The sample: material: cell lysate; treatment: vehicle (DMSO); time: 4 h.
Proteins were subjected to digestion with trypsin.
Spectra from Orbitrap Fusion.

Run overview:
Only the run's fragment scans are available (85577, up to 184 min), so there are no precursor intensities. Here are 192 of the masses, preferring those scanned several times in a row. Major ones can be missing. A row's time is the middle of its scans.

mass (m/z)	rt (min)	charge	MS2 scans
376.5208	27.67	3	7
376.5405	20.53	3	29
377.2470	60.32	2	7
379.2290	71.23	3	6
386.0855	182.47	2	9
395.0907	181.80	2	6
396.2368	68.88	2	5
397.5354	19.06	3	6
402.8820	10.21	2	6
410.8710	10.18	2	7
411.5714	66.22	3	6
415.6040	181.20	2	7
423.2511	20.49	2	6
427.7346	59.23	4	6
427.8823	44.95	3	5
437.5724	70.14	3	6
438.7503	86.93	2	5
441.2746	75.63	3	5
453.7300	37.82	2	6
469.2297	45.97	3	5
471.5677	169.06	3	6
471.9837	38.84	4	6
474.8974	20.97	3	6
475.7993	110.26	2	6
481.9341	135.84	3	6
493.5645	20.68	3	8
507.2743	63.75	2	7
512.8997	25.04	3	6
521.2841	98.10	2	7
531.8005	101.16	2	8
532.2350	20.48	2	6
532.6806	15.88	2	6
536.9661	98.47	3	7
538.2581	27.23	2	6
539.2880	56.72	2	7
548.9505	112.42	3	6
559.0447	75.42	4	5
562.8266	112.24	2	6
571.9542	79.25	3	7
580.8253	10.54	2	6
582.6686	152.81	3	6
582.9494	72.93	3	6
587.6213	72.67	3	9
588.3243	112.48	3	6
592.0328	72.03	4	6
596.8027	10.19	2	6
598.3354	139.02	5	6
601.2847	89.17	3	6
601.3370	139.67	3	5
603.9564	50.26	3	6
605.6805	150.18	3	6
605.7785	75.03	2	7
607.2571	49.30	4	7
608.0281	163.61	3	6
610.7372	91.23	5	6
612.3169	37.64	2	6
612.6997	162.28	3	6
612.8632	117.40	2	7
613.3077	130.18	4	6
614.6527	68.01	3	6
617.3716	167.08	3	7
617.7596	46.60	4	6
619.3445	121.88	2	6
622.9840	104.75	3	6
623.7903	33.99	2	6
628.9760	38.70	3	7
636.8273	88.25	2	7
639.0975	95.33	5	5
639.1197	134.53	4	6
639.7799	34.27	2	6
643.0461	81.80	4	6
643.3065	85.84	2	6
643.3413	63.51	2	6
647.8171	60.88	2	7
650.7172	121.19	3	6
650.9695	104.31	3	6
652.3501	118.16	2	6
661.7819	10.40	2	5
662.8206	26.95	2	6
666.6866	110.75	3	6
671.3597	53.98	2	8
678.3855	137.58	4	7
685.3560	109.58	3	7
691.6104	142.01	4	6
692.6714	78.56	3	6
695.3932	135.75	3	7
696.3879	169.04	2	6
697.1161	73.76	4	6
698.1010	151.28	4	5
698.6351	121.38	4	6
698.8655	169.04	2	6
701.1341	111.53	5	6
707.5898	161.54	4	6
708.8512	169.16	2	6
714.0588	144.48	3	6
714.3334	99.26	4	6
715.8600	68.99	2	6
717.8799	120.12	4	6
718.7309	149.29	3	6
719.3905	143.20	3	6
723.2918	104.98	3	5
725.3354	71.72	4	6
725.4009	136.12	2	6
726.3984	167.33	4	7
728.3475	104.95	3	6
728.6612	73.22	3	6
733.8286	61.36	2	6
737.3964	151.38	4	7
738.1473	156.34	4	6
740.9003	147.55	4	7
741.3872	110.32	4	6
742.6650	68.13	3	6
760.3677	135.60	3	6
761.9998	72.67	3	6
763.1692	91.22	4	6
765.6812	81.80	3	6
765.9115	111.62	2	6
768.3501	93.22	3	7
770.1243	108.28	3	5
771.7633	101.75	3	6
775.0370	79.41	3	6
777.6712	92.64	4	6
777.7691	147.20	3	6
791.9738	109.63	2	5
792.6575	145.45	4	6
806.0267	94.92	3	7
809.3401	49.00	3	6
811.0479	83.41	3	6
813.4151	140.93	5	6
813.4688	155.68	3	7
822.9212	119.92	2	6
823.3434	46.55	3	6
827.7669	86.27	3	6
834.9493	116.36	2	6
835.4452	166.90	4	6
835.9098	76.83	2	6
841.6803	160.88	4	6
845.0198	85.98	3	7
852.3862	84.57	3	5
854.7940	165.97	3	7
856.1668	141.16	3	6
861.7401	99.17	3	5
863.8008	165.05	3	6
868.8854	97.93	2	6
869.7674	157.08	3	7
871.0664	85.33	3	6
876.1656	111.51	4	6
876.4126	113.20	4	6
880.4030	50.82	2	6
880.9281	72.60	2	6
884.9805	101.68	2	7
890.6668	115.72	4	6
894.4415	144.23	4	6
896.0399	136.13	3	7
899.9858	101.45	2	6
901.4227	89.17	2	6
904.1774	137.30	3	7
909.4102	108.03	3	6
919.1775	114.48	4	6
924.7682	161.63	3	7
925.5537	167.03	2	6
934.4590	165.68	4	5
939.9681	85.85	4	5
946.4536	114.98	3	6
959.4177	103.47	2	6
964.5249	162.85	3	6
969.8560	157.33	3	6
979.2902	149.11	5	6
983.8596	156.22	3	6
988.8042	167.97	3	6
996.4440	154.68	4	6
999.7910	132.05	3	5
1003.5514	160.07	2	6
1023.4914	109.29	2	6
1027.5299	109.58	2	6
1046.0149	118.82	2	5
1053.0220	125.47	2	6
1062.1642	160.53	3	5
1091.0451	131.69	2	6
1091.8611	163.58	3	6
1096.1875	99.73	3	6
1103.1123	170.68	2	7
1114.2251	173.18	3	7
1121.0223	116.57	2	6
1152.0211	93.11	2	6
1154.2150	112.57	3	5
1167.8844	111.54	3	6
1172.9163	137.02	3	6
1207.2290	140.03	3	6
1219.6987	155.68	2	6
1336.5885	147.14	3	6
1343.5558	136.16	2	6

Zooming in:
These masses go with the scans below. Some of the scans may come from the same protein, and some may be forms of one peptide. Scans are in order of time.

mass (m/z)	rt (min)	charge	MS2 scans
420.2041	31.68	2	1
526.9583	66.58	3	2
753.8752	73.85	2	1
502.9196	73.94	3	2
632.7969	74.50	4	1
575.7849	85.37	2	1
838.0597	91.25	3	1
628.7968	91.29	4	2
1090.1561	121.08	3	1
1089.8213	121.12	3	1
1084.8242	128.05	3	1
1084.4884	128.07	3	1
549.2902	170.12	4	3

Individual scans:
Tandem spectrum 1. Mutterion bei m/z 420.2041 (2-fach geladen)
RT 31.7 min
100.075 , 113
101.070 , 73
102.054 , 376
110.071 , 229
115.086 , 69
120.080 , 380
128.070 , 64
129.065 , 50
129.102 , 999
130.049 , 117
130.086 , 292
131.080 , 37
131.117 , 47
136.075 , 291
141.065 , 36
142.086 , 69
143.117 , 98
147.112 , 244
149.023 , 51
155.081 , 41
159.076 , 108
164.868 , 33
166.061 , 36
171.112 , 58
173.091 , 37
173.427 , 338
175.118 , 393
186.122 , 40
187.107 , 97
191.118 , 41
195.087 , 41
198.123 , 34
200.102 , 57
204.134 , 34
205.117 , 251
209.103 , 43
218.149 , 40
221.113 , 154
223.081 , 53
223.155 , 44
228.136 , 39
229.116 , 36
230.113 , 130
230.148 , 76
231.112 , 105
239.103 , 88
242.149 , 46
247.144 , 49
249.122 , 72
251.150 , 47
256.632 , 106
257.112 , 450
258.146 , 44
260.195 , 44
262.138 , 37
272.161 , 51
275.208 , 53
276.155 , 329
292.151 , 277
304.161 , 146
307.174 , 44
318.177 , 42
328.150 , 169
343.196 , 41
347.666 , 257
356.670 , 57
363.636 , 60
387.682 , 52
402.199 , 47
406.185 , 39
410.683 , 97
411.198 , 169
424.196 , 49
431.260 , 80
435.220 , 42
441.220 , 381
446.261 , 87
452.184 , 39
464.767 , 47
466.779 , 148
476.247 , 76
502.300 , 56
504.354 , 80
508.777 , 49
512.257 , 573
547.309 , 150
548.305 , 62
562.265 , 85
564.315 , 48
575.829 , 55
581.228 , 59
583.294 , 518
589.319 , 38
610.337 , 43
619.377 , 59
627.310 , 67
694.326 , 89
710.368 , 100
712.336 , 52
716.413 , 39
Candidate: [+27.9949]-VEAAHER - good
Ions assigned: 512.257 y4; 583.294 y5; 257.112 b2; 175.118 y1; 441.220 y3; 102.054 immonium E; 292.151 y5^2+; 347.666 y6-18^2+; 110.071 immonium H; 328.150 b3; 411.198 p-18^2+; 304.161 y2; 100.075 a1; 256.632 y4^2+; 694.326 y6-18; 239.103 b2-18; 128.070 b1; 356.670 y6^2+; 712.336 y6; 424.196 y3-17; 229.116 a2

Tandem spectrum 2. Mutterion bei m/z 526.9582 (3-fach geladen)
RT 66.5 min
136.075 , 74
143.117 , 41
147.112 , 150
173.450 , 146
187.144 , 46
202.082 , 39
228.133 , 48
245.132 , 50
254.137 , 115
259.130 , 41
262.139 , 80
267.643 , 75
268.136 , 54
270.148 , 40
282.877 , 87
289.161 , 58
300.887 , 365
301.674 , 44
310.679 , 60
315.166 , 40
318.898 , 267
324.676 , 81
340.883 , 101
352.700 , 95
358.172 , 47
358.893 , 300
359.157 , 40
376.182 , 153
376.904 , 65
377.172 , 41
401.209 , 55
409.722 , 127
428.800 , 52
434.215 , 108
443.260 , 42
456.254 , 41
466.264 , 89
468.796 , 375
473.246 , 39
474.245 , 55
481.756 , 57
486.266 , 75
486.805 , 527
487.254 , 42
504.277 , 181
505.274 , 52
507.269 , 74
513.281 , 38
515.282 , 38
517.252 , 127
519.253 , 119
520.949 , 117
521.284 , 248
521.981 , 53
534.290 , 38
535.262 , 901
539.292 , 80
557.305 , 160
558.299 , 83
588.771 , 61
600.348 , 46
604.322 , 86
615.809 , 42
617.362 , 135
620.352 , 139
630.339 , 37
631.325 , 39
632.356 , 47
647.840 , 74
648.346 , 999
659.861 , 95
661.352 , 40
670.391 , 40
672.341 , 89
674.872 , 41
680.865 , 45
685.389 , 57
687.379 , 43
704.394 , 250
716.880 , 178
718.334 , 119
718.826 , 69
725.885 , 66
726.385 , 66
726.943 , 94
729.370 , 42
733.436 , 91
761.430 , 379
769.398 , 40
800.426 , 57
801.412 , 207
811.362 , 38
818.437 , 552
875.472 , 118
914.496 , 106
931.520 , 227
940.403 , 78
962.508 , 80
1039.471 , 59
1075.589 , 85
Candidate: RYNTLLNSLKNDK - firm
Ions assigned: 648.346 b5; 535.262 b4; 818.437 y7; 761.430 b6; 704.394 y6; 521.284 p-17^3+; 931.520 y8; 801.412 y7-17; 504.277 y4; 716.880 b12^2+; 376.182 y3; 147.112 y1; 620.352 a5; 617.362 y5; 409.722 y7^2+; 517.252 b4-18; 875.472 b7; 520.949 p-18^3+; 434.215 b3; 914.496 y8-17; 352.700 y6^2+; 733.436 a6; 466.264 y8^2+; 1075.589 b9; 324.676 b5^2+; 262.139 y2; 962.508 b8; 486.266 y4-18; 507.269 a4; 136.075 immonium Y; 800.426 y7-18; 481.756 b8^2+; 401.209 y7-17^2+; 268.136 b4^2+; 228.133 LN internal; 358.172 y3-18; 487.254 y4-17; 443.260 NSLK internal; 259.130 b4-18^2+; 315.166 LNS internal; 359.157 y3-17; 202.082 NS internal; 473.246 b8-17^2+; 631.325 b5-17; 630.339 b5-18

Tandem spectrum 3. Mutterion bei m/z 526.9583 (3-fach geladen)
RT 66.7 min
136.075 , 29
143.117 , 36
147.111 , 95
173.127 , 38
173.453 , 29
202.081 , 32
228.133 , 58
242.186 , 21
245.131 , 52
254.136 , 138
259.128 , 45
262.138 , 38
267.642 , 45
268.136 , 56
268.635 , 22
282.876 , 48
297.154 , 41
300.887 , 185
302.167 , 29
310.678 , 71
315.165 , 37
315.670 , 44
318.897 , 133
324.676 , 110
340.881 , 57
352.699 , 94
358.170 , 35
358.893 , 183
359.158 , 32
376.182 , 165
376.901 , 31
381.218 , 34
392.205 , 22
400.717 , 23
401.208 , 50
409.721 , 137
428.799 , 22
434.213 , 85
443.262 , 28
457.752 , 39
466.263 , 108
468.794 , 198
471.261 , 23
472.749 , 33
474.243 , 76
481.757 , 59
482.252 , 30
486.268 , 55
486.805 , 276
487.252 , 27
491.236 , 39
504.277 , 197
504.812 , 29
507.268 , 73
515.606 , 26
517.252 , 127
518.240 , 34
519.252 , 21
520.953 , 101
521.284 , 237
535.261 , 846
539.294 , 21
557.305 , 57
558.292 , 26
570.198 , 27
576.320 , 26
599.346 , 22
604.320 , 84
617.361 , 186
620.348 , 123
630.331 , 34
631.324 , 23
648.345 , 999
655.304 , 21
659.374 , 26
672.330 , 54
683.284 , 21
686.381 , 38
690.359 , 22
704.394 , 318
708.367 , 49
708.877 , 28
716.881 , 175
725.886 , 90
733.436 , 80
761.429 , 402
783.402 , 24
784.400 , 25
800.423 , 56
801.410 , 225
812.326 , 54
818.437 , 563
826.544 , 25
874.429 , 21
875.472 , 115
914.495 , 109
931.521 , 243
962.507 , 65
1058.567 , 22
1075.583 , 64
Same precursor as scan 2 and at about the same time. The peaks in common include scan 2's y4, y5, y6, y6^2+, y7, y7^2+, y8 and y8^2+.
Candidate: RYNTLLNSLKNDK - firm
Ions assigned: 648.345 b5; 535.261 b4; 818.437 y7; 761.429 b6; 704.394 y6; 931.521 y8; 521.284 p-17^3+; 801.410 y7-17; 504.277 y4; 617.361 y5; 716.881 b12^2+; 376.182 y3; 409.721 y7^2+; 517.252 b4-18; 620.348 a5; 875.472 b7; 324.676 b5^2+; 914.495 y8-17; 466.263 y8^2+; 520.953 p-18^3+; 147.111 y1; 352.699 y6^2+; 434.213 b3; 733.436 a6; 507.268 a4; 962.507 b8; 1075.583 b9; 481.757 b8^2+; 228.133 LN internal; 800.423 y7-18; 268.136 b4^2+; 486.268 y4-18; 401.208 y7-17^2+; 708.367 b12-17^2+; 259.128 b4-18^2+; 315.670 b5-18^2+; 297.154 LNS-18 internal; 457.752 y8-17^2+; 686.381 y6-18; 262.138 y2; 315.165 LNS internal; 358.170 y3-18; 381.218 b6^2+; 518.240 b4-17; 630.331 b5-18; 472.749 b8-18^2+; 202.081 NS internal; 359.158 y3-17; 136.075 immonium Y; 443.262 NSLK internal; 487.252 y4-17; 659.374 b11^2+; 400.717 y7-18^2+; 631.324 b5-17; 1058.567 b9-17; 599.346 y5-18; 242.186 LK internal

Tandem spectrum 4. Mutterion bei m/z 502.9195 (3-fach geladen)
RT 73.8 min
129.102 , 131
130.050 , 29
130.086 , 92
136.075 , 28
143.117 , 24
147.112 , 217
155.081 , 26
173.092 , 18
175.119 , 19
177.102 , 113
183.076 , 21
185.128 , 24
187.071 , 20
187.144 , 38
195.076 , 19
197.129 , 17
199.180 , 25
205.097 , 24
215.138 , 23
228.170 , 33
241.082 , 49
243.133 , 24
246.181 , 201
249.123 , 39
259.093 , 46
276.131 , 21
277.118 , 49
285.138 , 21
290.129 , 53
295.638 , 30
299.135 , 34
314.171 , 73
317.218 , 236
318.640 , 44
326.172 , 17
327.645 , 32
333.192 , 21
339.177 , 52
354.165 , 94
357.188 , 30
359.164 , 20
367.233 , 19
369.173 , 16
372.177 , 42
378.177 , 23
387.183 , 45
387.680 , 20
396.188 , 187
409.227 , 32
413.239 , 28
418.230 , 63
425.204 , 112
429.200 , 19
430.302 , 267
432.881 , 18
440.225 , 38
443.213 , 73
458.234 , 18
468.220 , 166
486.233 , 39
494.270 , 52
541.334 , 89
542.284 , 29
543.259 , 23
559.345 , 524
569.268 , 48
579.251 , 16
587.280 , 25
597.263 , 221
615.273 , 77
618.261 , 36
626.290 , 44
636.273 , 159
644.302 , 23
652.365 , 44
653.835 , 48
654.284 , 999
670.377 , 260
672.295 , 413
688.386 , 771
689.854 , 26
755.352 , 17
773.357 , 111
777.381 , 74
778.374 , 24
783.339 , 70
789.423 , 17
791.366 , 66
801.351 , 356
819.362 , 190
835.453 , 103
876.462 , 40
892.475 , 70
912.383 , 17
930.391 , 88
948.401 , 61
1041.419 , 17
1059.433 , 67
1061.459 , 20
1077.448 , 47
Candidate: EAREEGFEELAVK - firm
Ions assigned: 654.284 b6-18; 688.386 y6; 559.345 y5; 672.295 b6; 801.351 b7-18; 430.302 y4; 670.377 y6-18; 317.218 y3; 597.263 b5-18; 147.112 y1; 246.181 y2; 819.362 b7; 468.220 b4-18; 129.102 y1-18; 177.102 GF-28 internal; 835.453 y7; 354.165 EEL-18 internal; 130.086 y1-17; 541.334 y5-18; 930.391 b8-18; 615.273 b5; 443.213 EELA internal; 314.171 ELA internal; 892.475 y8; 1059.433 b9-18; 791.366 a7; 418.230 y7^2+; 948.401 b8; 339.177 b3-18; 241.082 EE-18 internal; 277.118 FE internal; 653.835 y11^2+; 1077.448 b9; 259.093 EE internal; 372.177 EEL internal; 486.233 b4; 249.123 FE-28 internal; 299.135 b5-18^2+; 228.170 y2-18; 409.227 y7-18^2+; 327.645 b6-18^2+; 357.188 b3; 413.239 ELAV internal; 587.280 a5; 243.133 EL internal; 185.128 LA internal; 205.097 GF internal; 215.138 EL-28 internal; 644.302 a6; 183.076 b2-18; 187.071 EG internal; 173.092 a2; 458.234 a4

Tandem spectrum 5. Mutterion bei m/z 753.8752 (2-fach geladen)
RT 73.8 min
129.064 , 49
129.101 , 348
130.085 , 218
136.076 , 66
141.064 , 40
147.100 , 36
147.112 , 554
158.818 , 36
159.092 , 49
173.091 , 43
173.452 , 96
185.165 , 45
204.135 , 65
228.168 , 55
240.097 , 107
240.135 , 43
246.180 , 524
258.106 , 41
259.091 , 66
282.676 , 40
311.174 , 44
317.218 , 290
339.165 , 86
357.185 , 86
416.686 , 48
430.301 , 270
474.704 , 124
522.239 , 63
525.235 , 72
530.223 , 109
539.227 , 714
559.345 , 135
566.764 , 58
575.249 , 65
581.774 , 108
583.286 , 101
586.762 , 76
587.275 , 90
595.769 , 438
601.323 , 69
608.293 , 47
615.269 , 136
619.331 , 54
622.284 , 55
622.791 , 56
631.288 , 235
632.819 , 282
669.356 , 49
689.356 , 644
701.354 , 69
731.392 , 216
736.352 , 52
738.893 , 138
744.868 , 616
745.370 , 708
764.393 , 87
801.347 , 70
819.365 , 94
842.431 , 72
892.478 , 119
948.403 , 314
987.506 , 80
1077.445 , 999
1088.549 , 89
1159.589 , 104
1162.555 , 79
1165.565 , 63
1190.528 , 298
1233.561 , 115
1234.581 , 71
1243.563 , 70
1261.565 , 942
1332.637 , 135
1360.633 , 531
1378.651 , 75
Same neutral mass as scan 4, at another charge and at about the same time. Recurring here: that scan's b8, b9, y1, y2, y3, y4, y5 and y8.
Candidate: EAREEGFEELAVK - firm
Ions assigned: 1077.445 b9; 1261.565 b11; 539.227 b9^2+; 745.370 p-18^2+ 13C; 689.356 y12^2+; 744.868 p-18^2+; 147.112 y1; 1360.633 b12; 246.180 y2; 595.769 b10^2+; 129.101 y1-18; 948.403 b8; 1190.528 b10; 317.218 y3; 430.301 y4; 631.288 b11^2+; 130.085 y1-17; 615.269 b5; 559.345 y5; 1332.637 a12; 474.704 b8^2+; 892.478 y8; 530.223 b9-18^2+; 819.365 b7; 587.275 a5; 357.185 b3; 586.762 b10-18^2+; 1243.563 b11-18; 801.347 b7-18; 259.091 EE internal; 622.791 b11-18^2+ 13C; 228.168 y2-18; 622.284 b11-18^2+; 173.091 a2

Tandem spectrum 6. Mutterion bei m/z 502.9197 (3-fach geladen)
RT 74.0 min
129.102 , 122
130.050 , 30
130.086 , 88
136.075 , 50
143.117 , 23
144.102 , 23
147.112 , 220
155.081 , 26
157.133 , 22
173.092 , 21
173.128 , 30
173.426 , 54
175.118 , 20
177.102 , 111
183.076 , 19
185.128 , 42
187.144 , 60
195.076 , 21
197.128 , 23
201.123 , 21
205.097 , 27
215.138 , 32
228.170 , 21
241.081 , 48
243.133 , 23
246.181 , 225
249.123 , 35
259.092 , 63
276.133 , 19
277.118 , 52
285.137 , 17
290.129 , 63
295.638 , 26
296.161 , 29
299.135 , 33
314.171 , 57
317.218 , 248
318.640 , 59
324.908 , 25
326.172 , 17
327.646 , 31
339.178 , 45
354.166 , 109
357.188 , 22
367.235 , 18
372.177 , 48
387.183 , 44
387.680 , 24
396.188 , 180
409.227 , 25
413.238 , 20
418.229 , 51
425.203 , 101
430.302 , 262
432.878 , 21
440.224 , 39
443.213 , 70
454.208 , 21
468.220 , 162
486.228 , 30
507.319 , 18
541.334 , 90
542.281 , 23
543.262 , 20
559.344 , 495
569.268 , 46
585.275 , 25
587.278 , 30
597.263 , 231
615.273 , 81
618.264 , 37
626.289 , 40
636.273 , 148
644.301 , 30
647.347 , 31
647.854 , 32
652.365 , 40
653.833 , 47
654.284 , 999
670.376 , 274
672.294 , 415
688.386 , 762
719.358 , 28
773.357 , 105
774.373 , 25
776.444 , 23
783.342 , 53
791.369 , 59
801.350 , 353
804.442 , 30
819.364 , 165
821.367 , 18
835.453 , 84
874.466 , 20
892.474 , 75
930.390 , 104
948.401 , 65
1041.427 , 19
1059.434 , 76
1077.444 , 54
Same precursor as scan 4 and at about the same time. Shared peaks include that scan's y3, y4, y5, y6, y7, y7^2+, y8 and y11^2+.
Candidate: EAREEGFEELAVK - firm
Ions assigned: 654.284 b6-18; 688.386 y6; 559.344 y5; 672.294 b6; 801.350 b7-18; 670.376 y6-18; 430.302 y4; 317.218 y3; 597.263 b5-18; 246.181 y2; 147.112 y1; 819.364 b7; 468.220 b4-18; 129.102 y1-18; 177.102 GF-28 internal; 354.166 EEL-18 internal; 930.390 b8-18; 541.334 y5-18; 130.086 y1-17; 835.453 y7; 615.273 b5; 1059.434 b9-18; 892.474 y8; 443.213 EELA internal; 948.401 b8; 259.092 EE internal; 791.369 a7; 314.171 ELA internal; 1077.444 b9; 277.118 FE internal; 418.229 y7^2+; 241.081 EE-18 internal; 372.177 EEL internal; 653.833 y11^2+; 339.178 b3-18; 185.128 LA internal; 249.123 FE-28 internal; 299.135 b5-18^2+; 215.138 EL-28 internal; 327.646 b6-18^2+; 644.301 a6; 587.278 a5; 486.228 b4; 296.161 ELA-18 internal; 205.097 GF internal; 409.227 y7-18^2+; 243.133 EL internal; 357.188 b3; 157.133 LA-28 internal; 228.170 y2-18; 173.092 a2; 413.238 ELAV internal; 874.466 y8-18; 183.076 b2-18

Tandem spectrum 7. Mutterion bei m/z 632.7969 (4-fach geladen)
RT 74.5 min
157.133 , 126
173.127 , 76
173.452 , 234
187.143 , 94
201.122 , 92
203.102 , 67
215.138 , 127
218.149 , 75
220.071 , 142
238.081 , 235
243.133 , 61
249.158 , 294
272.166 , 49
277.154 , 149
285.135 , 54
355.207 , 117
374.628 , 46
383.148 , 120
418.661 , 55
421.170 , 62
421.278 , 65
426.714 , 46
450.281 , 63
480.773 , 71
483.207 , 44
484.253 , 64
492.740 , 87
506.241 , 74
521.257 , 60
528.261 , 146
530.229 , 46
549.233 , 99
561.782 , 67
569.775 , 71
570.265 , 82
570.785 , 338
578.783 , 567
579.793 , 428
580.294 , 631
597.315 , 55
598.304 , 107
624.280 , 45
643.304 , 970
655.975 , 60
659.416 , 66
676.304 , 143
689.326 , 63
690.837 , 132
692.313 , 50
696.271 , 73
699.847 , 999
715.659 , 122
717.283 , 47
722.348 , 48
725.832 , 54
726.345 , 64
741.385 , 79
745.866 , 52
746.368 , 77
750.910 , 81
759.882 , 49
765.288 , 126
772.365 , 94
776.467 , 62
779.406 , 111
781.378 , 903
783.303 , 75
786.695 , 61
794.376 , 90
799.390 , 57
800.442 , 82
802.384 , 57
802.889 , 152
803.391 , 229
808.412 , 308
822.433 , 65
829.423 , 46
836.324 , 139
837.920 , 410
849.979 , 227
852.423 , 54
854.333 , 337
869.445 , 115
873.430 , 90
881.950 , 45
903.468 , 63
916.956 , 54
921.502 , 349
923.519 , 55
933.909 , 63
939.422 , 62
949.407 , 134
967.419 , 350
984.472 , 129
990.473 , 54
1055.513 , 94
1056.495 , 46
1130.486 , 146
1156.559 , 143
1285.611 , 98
Candidate: AGYEQM[+15.9949]SALYLETADQEKEHAK - firm
Ions assigned: 699.847 y12^2+; 643.304 y11^2+; 781.378 y13^2+; 578.783 y10^2+; 837.920 y14^2+; 967.419 b9; 854.333 b8; 249.158 LY-28 internal; 277.154 LY internal; 1130.486 b10; 528.261 y9^2+; 1156.559 y10; 836.324 b8-18; 949.407 b9-18; 690.837 y12-18^2+; 984.472 y8; 215.138 LE-28 internal; 765.288 b7-18; 355.207 y3; 869.445 y7; 549.233 b5; 1285.611 y11; 772.365 y13-18^2+; 1055.513 y9; 201.122 y2-17; 873.430 y15^2+; 492.740 y8^2+; 570.265 y10-17^2+; 741.385 y6; 783.303 b7; 218.149 y2; 696.271 b6; 569.775 y10-18^2+; 484.253 y4; 421.170 b4; 939.422 a9; 243.133 LE internal; 521.257 y13^3+; 852.423 y7-17; 916.956 y16^2+; 990.473 y17^2+; 426.714 y7-17^2+

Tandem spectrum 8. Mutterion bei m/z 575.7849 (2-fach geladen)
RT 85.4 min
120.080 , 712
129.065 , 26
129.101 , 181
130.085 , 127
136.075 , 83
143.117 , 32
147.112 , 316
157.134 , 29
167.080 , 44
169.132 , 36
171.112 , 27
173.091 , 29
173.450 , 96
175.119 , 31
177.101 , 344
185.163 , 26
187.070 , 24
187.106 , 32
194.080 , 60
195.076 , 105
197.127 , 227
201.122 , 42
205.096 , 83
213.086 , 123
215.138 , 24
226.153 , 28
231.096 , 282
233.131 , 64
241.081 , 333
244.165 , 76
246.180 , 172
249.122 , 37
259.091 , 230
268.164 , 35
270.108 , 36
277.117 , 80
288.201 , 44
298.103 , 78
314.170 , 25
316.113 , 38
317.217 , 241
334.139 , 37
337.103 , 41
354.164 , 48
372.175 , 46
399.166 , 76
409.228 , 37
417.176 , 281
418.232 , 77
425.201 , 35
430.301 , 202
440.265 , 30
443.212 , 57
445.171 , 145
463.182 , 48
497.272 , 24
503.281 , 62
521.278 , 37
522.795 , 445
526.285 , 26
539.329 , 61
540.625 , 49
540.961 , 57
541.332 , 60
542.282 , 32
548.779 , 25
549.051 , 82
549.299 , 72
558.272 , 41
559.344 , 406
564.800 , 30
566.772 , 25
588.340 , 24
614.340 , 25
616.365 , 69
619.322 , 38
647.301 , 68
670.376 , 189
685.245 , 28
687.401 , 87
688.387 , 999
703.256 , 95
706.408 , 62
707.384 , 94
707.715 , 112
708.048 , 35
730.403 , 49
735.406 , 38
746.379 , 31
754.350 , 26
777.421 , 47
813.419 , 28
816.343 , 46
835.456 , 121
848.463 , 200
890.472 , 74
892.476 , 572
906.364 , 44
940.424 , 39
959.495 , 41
Against scan 5, this peptide measures about 356.18 Da lighter. The peaks in common include scan 5's y1, y2, y3, y4, y5 and y8. Shifted by that mass: scan 5's b5 to 259.091 (b2 here), b7 to 463.182 (b4 here).
Candidate: EEGFEELAVK - firm
Ions assigned: 688.387 y6; 120.080 immonium F; 892.476 y8; 559.344 y5; 177.101 GF-28 internal; 241.081 b2-18; 147.112 y1; 231.096 a2; 317.217 y3; 259.091 b2; 430.301 y4; 670.376 y6-18; 129.101 y1-18; 246.180 y2; 445.171 b4-18; 130.085 y1-17; 835.456 y7; 703.256 b6-18; 205.096 GF internal; 277.117 FE internal; 298.103 b3-18; 418.232 y7^2+; 541.332 y5-18; 443.212 EELA internal; 354.164 EEL-18 internal; 463.182 b4; 816.343 b7-18; 372.175 EEL internal; 316.113 b3; 409.228 y7-18^2+; 249.122 FE-28 internal; 334.139 EGF internal; 143.117 AV-28 internal; 171.112 AV internal; 314.170 ELA internal; 187.070 EG internal

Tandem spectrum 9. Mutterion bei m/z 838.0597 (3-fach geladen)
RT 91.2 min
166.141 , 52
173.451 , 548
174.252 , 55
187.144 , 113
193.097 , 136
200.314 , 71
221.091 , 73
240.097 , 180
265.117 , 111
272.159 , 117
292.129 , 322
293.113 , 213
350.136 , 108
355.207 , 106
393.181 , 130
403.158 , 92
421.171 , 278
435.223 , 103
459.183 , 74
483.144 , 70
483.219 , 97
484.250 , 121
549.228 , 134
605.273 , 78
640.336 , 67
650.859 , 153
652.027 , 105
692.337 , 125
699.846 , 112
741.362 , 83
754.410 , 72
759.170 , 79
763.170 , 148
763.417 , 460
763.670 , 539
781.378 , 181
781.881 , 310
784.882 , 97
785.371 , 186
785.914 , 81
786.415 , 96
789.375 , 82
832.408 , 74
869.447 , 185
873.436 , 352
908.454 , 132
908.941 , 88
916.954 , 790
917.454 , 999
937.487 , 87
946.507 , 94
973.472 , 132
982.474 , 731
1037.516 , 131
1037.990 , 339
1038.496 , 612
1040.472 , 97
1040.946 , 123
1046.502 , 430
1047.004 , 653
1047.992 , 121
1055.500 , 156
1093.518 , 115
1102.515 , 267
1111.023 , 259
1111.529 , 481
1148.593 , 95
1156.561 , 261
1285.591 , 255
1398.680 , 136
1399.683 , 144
Relative to scan 7, this peptide measures about 16.00 Da lighter. The peaks in common include scan 7's y7, y9, y10, y11, y12^2+, y13^2+, y15^2+ and y16^2+. Moved by the same mass, divided by the ion's charge: that scan's y17^2+ to 982.474.
Candidate: AGYEQMSALYLETADQEKEHAK - good / AGYEQMASLYLETADQEKEHAK - speculative
Ions assigned (top candidate): 917.454 y16^2+ 13C; 916.954 y16^2+; 982.474 y17^2+; 1047.004 y18^2+ 13C; 1038.496 y18-17^2+ 13C; 1111.529 y19^2+ 13C; 1046.502 y18^2+; 873.436 y15^2+; 1037.990 y18-17^2+; 292.129 b3; 781.881 y13^2+ 13C; 421.171 b4; 1102.515 y19-17^2+; 1156.561 y10; 1111.023 y19^2+; 1285.591 y11; 293.113 YE internal; 869.447 y7; 781.378 y13^2+; 1055.500 y9; 1399.683 y12 13C; 1398.680 y12; 193.097 GY-28 internal; 549.228 b5; 973.472 y17-18^2+; 484.250 y4; 272.159 SAL internal; 699.846 y12^2+; 265.117 YE-28 internal; 350.136 GYE internal; 355.207 y3; 435.223 y7^2+; 403.158 b4-18; 221.091 GY internal

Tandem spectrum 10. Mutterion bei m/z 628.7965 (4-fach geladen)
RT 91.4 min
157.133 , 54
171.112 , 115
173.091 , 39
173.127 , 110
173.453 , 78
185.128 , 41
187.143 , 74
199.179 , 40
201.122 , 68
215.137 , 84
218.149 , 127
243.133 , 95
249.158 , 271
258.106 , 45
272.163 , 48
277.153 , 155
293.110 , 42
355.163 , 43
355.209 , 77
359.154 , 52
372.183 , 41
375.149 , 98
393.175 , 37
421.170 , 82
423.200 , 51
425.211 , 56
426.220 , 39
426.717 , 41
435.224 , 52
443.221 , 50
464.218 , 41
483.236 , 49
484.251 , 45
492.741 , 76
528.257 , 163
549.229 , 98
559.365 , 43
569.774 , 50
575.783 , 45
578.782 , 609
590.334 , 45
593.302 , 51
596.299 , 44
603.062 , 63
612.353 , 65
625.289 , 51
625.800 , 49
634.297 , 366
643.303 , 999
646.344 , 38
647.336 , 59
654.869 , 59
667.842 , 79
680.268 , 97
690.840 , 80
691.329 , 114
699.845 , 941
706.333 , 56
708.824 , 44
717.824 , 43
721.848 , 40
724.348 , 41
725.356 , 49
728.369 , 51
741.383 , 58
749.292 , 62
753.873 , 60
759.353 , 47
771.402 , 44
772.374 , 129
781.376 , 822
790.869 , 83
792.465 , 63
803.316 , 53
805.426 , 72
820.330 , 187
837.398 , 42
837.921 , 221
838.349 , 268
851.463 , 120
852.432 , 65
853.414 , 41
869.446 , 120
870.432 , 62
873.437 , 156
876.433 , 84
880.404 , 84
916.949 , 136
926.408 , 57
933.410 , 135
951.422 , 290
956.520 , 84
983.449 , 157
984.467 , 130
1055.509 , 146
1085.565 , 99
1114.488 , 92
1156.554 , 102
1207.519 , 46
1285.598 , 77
Same neutral mass as scan 9, at another charge and at about the same time. The peaks in common include scan 9's y7^2+, y9, y10, y11, y12^2+, y13^2+, y15^2+ and y16^2+.
Candidate: AGYEQMSALYLETADQEKEHAK - firm
Ions assigned: 643.303 y11^2+; 699.845 y12^2+; 781.376 y13^2+; 578.782 y10^2+; 634.297 y11-18^2+; 951.422 b9; 249.158 LY-28 internal; 838.349 b8; 837.921 y14^2+; 820.330 b8-18; 528.257 y9^2+; 873.437 y15^2+; 277.153 LY internal; 1055.509 y9; 916.949 y16^2+; 933.410 b9-18; 984.467 y8; 772.374 y13-18^2+; 218.149 y2; 869.446 y7; 691.329 y12-17^2+; 1156.554 y10; 549.229 b5; 680.268 b6; 243.133 LE internal; 1114.488 b10; 215.137 LE-28 internal; 421.170 b4; 690.840 y12-18^2+; 355.209 y3; 1285.598 y11; 492.741 y8^2+; 201.122 y2-17; 612.353 y5; 749.292 b7-18; 741.383 y6; 157.133 AL-28 internal; 435.224 y7^2+; 569.774 y10-18^2+; 258.106 EQ internal; 484.251 y4; 185.128 AL internal; 426.717 y7-17^2+; 426.220 y7-18^2+; 173.091 TA internal; 393.175 a4

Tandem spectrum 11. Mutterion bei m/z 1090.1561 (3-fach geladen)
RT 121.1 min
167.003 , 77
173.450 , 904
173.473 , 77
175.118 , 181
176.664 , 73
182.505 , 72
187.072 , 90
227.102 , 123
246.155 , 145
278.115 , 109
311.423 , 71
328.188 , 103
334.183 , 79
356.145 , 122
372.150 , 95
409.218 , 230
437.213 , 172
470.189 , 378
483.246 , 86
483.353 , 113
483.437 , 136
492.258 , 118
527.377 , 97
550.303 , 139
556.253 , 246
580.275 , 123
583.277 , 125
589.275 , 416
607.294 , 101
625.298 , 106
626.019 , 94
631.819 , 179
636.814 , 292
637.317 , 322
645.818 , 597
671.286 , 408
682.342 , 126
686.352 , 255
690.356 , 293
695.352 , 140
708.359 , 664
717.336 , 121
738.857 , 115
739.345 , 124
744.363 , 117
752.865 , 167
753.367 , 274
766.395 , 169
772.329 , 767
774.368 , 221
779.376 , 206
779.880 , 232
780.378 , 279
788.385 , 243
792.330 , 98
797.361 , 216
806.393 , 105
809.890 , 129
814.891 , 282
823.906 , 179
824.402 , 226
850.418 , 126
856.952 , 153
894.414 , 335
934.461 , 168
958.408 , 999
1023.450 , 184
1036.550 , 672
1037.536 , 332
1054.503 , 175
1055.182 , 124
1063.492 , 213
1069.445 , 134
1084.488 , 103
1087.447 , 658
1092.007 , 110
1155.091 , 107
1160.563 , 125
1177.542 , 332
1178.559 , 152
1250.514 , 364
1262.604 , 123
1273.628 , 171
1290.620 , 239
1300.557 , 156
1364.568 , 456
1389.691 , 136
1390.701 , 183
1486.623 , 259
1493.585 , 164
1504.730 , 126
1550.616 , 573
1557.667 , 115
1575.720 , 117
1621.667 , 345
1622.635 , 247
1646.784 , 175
Candidate: ELHGIGTPEENLVDAAAGENYEWTDM[+15.9949]YAR as its M+1 isotope - firm
Ions assigned: 958.408 y7; 772.329 y6; 708.359 b7; 1087.447 y8; 645.818 b12^2+; 1550.616 y12; 1364.568 y10; 589.275 b11^2+; 671.286 y5; 470.189 PEEN internal; 1250.514 y9; 1621.667 y13; 894.414 y7-64; 1177.542 b11; 637.317 b12-18^2+ 13C; 690.356 b7-18; 636.814 b12-18^2+; 814.891 b16-18^2+; 780.378 b15-17^2+ 13C; 753.367 b14^2+ 13C; 1486.623 y12-64; 686.352 b13-18^2+; 556.253 y4; 788.385 b15^2+; 1290.620 b12; 779.880 b15-17^2+; 409.218 y3; 824.402 b16^2+ 13C; 1063.492 b10; 779.376 b15-18^2+; 1023.450 y8-64; 1390.701 b13 13C; 175.118 y1; 823.906 b16^2+; 1646.784 b16; 437.213 b4; 934.461 b9; 752.865 b14^2+; 1493.585 y11; 1300.557 y10-64; 246.155 y2; 695.352 b13^2+; 550.303 b5; 1389.691 b13; 1069.445 y8-18; 682.342 PEENLV internal; 850.418 b17-18^2+; 1504.730 b14; 227.102 PE internal; 580.275 b11-18^2+; 356.145 PEE internal; 492.258 y4-64; 744.363 b14-17^2+; 278.115 NY internal; 328.188 LVD internal; 372.150 AGEN internal; 187.072 DA internal

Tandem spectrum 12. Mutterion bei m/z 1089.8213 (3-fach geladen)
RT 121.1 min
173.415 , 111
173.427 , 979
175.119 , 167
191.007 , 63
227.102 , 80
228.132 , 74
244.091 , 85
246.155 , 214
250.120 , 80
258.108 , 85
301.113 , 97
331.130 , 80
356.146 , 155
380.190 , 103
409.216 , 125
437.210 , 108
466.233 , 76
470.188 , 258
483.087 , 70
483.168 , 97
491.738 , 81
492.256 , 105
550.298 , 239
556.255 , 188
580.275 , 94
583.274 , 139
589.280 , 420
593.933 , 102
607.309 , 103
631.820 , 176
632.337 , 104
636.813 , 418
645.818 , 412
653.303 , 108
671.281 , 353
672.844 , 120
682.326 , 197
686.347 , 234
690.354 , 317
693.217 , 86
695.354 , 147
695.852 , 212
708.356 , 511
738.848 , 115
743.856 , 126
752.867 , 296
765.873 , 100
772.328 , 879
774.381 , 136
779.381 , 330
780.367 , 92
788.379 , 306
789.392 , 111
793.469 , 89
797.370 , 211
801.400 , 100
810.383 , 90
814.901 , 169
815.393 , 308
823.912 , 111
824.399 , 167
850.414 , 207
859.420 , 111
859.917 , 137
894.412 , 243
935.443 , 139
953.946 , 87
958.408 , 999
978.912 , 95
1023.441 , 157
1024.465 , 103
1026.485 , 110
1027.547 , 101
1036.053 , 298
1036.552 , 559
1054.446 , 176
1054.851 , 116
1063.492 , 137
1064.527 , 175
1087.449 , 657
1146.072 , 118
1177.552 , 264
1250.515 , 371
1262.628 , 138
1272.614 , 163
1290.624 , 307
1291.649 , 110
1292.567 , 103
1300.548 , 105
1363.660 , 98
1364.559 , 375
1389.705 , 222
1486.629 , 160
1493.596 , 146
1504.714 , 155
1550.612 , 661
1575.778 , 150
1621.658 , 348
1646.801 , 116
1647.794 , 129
Candidate: ELHGIGTPEENLVDAAAGENYEWTDM[+15.9949]YAR - firm
Ions assigned: 958.408 y7; 772.328 y6; 1550.612 y12; 1087.449 y8; 708.356 b7; 589.280 b11^2+; 636.813 b12-18^2+; 645.818 b12^2+; 1364.559 y10; 1250.515 y9; 671.281 y5; 1621.658 y13; 779.381 b15-18^2+; 690.354 b7-18; 815.393 b16-17^2+; 1290.624 b12; 788.379 b15^2+; 752.867 b14^2+; 1177.552 b11; 470.188 PEEN internal; 894.412 y7-64; 550.298 b5; 686.347 b13-18^2+; 1389.705 b13; 246.155 y2; 695.852 b13^2+ 13C; 850.414 b17-18^2+; 556.255 y4; 814.901 b16-18^2+; 175.119 y1; 1272.614 b12-18; 1486.629 y12-64; 1504.714 b14; 356.146 PEE internal; 1575.778 b15; 695.354 b13^2+; 1493.596 y11; 583.274 PEENL internal; 1262.628 a12; 1063.492 b10; 859.917 b17^2+ 13C; 1647.794 b16 13C; 743.856 b14-18^2+; 409.216 y3; 1646.801 b16; 823.912 b16^2+; 859.420 b17^2+; 437.210 b4; 492.256 y4-64; 1300.548 y10-64; 380.190 b3; 607.309 b6; 301.113 GEN internal; 580.275 b11-18^2+; 258.108 DAA internal; 244.091 EN internal; 227.102 PE internal; 228.132 NL internal

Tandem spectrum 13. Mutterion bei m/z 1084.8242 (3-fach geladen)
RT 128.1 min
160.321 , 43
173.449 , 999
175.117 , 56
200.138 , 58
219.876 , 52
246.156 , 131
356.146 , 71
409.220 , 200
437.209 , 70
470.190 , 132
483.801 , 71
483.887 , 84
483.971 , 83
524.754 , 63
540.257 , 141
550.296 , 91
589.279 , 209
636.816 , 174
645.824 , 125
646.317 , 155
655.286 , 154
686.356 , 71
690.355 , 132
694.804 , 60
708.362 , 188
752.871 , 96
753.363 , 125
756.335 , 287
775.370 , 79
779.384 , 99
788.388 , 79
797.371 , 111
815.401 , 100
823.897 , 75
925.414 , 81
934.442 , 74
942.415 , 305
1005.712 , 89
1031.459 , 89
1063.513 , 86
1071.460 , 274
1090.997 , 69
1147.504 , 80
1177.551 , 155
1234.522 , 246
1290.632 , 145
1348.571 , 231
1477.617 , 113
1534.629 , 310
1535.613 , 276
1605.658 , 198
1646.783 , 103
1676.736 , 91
Candidate: ELHGIGTPEENLVDAAAGENYEWTDMYAR as its M+1 isotope - firm
Ions assigned: 1534.629 y12; 942.415 y7; 756.335 y6; 1071.460 y8; 1234.522 y9; 1348.571 y10; 589.279 b11^2+; 409.220 y3; 1605.658 y13; 708.362 b7; 636.816 b12-18^2+; 1177.551 b11; 655.286 y5; 1290.632 b12; 540.257 y4; 470.190 PEEN internal; 690.355 b7-18; 246.156 y2; 645.824 b12^2+; 1477.617 y11; 1646.783 b16; 815.401 b16-17^2+; 779.384 b15-18^2+; 752.871 b14^2+; 550.296 b5; 1063.513 b10; 788.388 b15^2+; 823.897 b16^2+; 356.146 PEE internal; 686.356 b13-18^2+; 437.209 b4; 1090.997 b21^2+; 175.117 y1

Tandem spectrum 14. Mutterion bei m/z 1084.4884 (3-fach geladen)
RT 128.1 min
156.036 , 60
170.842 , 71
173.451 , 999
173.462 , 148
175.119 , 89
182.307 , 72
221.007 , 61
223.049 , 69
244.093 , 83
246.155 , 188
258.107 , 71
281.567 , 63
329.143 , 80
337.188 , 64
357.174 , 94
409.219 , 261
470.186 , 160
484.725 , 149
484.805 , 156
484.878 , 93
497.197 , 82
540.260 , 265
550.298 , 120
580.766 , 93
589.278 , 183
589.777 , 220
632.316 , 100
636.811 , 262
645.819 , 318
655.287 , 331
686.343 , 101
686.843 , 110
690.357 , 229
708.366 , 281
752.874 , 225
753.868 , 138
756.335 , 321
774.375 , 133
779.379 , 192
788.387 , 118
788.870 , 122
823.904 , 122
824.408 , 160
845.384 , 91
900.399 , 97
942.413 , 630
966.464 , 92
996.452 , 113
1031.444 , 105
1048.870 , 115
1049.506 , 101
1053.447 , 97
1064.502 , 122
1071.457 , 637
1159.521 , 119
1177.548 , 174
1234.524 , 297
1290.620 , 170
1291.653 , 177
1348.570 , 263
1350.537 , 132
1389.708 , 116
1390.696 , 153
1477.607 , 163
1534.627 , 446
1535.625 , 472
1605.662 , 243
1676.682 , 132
Against scan 12, the neutral mass is about 16.00 Da lighter. The peaks in common include scan 12's b12^2+, b13, b14^2+, b15^2+, b16^2+, y1, y2 and y3. Shifted by that mass: scan 12's y4 to 540.260, y5 to 655.287, y6 to 756.335, y7 to 942.413, y8 to 1071.457.
Candidate: ELHGIGTPEENLVDAAAGENYEWTDMYAR - firm
Ions assigned: 1071.457 y8; 942.413 y7; 1535.625 y12 13C; 1534.627 y12; 655.287 y5; 756.335 y6; 645.819 b12^2+; 1234.524 y9; 708.366 b7; 540.260 y4; 1348.570 y10; 636.811 b12-18^2+; 409.219 y3; 1605.662 y13; 690.357 b7-18; 752.874 b14^2+; 589.777 b11^2+ 13C; 779.379 b15-18^2+; 246.155 y2; 589.278 b11^2+; 1177.548 b11; 1477.607 y11; 470.186 PEEN internal; 824.408 b16^2+ 13C; 823.904 b16^2+; 550.298 b5; 788.387 b15^2+; 1389.708 b13; 686.843 b13-17^2+; 686.343 b13-18^2+; 1053.447 y8-18; 357.174 ENL internal; 580.766 b11-17^2+; 175.119 y1; 244.093 EN internal; 329.143 DAAA internal; 258.107 DAA internal

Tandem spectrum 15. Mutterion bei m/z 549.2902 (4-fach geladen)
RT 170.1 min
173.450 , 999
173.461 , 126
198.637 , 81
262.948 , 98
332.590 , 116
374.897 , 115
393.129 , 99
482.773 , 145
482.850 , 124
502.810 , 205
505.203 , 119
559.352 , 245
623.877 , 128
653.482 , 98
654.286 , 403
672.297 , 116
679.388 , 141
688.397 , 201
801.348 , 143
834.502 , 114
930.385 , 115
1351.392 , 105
Candidate: EAREEGFEELAVKFELVAK - good
Ions assigned: 654.286 b6-18; 559.352 y5; 502.810 y9^2+; 688.397 y12^2+; 801.348 b7-18; 679.388 y12-18^2+; 623.877 y11^2+; 672.297 b6; 930.385 b8-18; 834.502 y7

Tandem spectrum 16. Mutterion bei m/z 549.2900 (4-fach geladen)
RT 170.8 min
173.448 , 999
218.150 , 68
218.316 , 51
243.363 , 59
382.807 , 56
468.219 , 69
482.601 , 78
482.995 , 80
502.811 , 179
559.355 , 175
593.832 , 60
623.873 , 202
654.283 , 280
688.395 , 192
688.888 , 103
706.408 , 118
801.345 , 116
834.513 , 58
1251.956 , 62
The same precursor as scan 15. Shared peaks include that scan's y7, y9^2+, y11^2+ and y12^2+.
Candidate: EAREEGFEELAVKFELVAK - good
Ions assigned: 654.283 b6-18; 623.873 y11^2+; 688.395 y12^2+; 502.811 y9^2+; 706.408 y6; 801.345 b7-18; 468.219 b4-18; 218.150 y2; 834.513 y7

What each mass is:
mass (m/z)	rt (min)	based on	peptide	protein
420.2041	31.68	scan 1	[+27.9949]-VEAAHER	Rubrerythrin (A0A3E2VDS5)
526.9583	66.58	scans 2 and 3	RYNTLLNSLKNDK	Rubrerythrin (A0A3E2VDS5)
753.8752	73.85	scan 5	EAREEGFEELAVK	Rubrerythrin (A0A3E2VDS5)
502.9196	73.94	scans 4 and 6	EAREEGFEELAVK	Rubrerythrin (A0A3E2VDS5)
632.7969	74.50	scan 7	AGYEQM[+15.9949]SALYLETADQEKEHAK	Rubrerythrin (A0A3E2VDS5)
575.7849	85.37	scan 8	EEGFEELAVK	Rubrerythrin (A0A3E2VDS5)
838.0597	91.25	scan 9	AGYEQMSALYLETADQEKEHAK	Rubrerythrin (A0A3E2VDS5)
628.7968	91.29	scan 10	AGYEQMSALYLETADQEKEHAK	Rubrerythrin (A0A3E2VDS5)
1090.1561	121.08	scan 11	ELHGIGTPEENLVDAAAGENYEWTDM[+15.9949]YAR as its M+1 isotope	Rubrerythrin (A0A3E2VDS5)
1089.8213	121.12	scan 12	ELHGIGTPEENLVDAAAGENYEWTDM[+15.9949]YAR	Rubrerythrin (A0A3E2VDS5)
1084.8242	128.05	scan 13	ELHGIGTPEENLVDAAAGENYEWTDMYAR as its M+1 isotope	Rubrerythrin (A0A3E2VDS5)
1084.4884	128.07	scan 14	ELHGIGTPEENLVDAAAGENYEWTDMYAR	Rubrerythrin (A0A3E2VDS5)
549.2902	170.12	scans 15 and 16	EAREEGFEELAVKFELVAK	Rubrerythrin (A0A3E2VDS5)

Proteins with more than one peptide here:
- Scans 1, 2, 3, 4, 5, 6, 7, 8, 9, 10, 11, 12, 13, 14, 15 and 16: 7 peptides of Rubrerythrin (ABID13_001890, A0A3E2VDS5, Enterocloster citroniae). These scans cover residues 38-59, 64-92 and 96-134 of its 179 residues.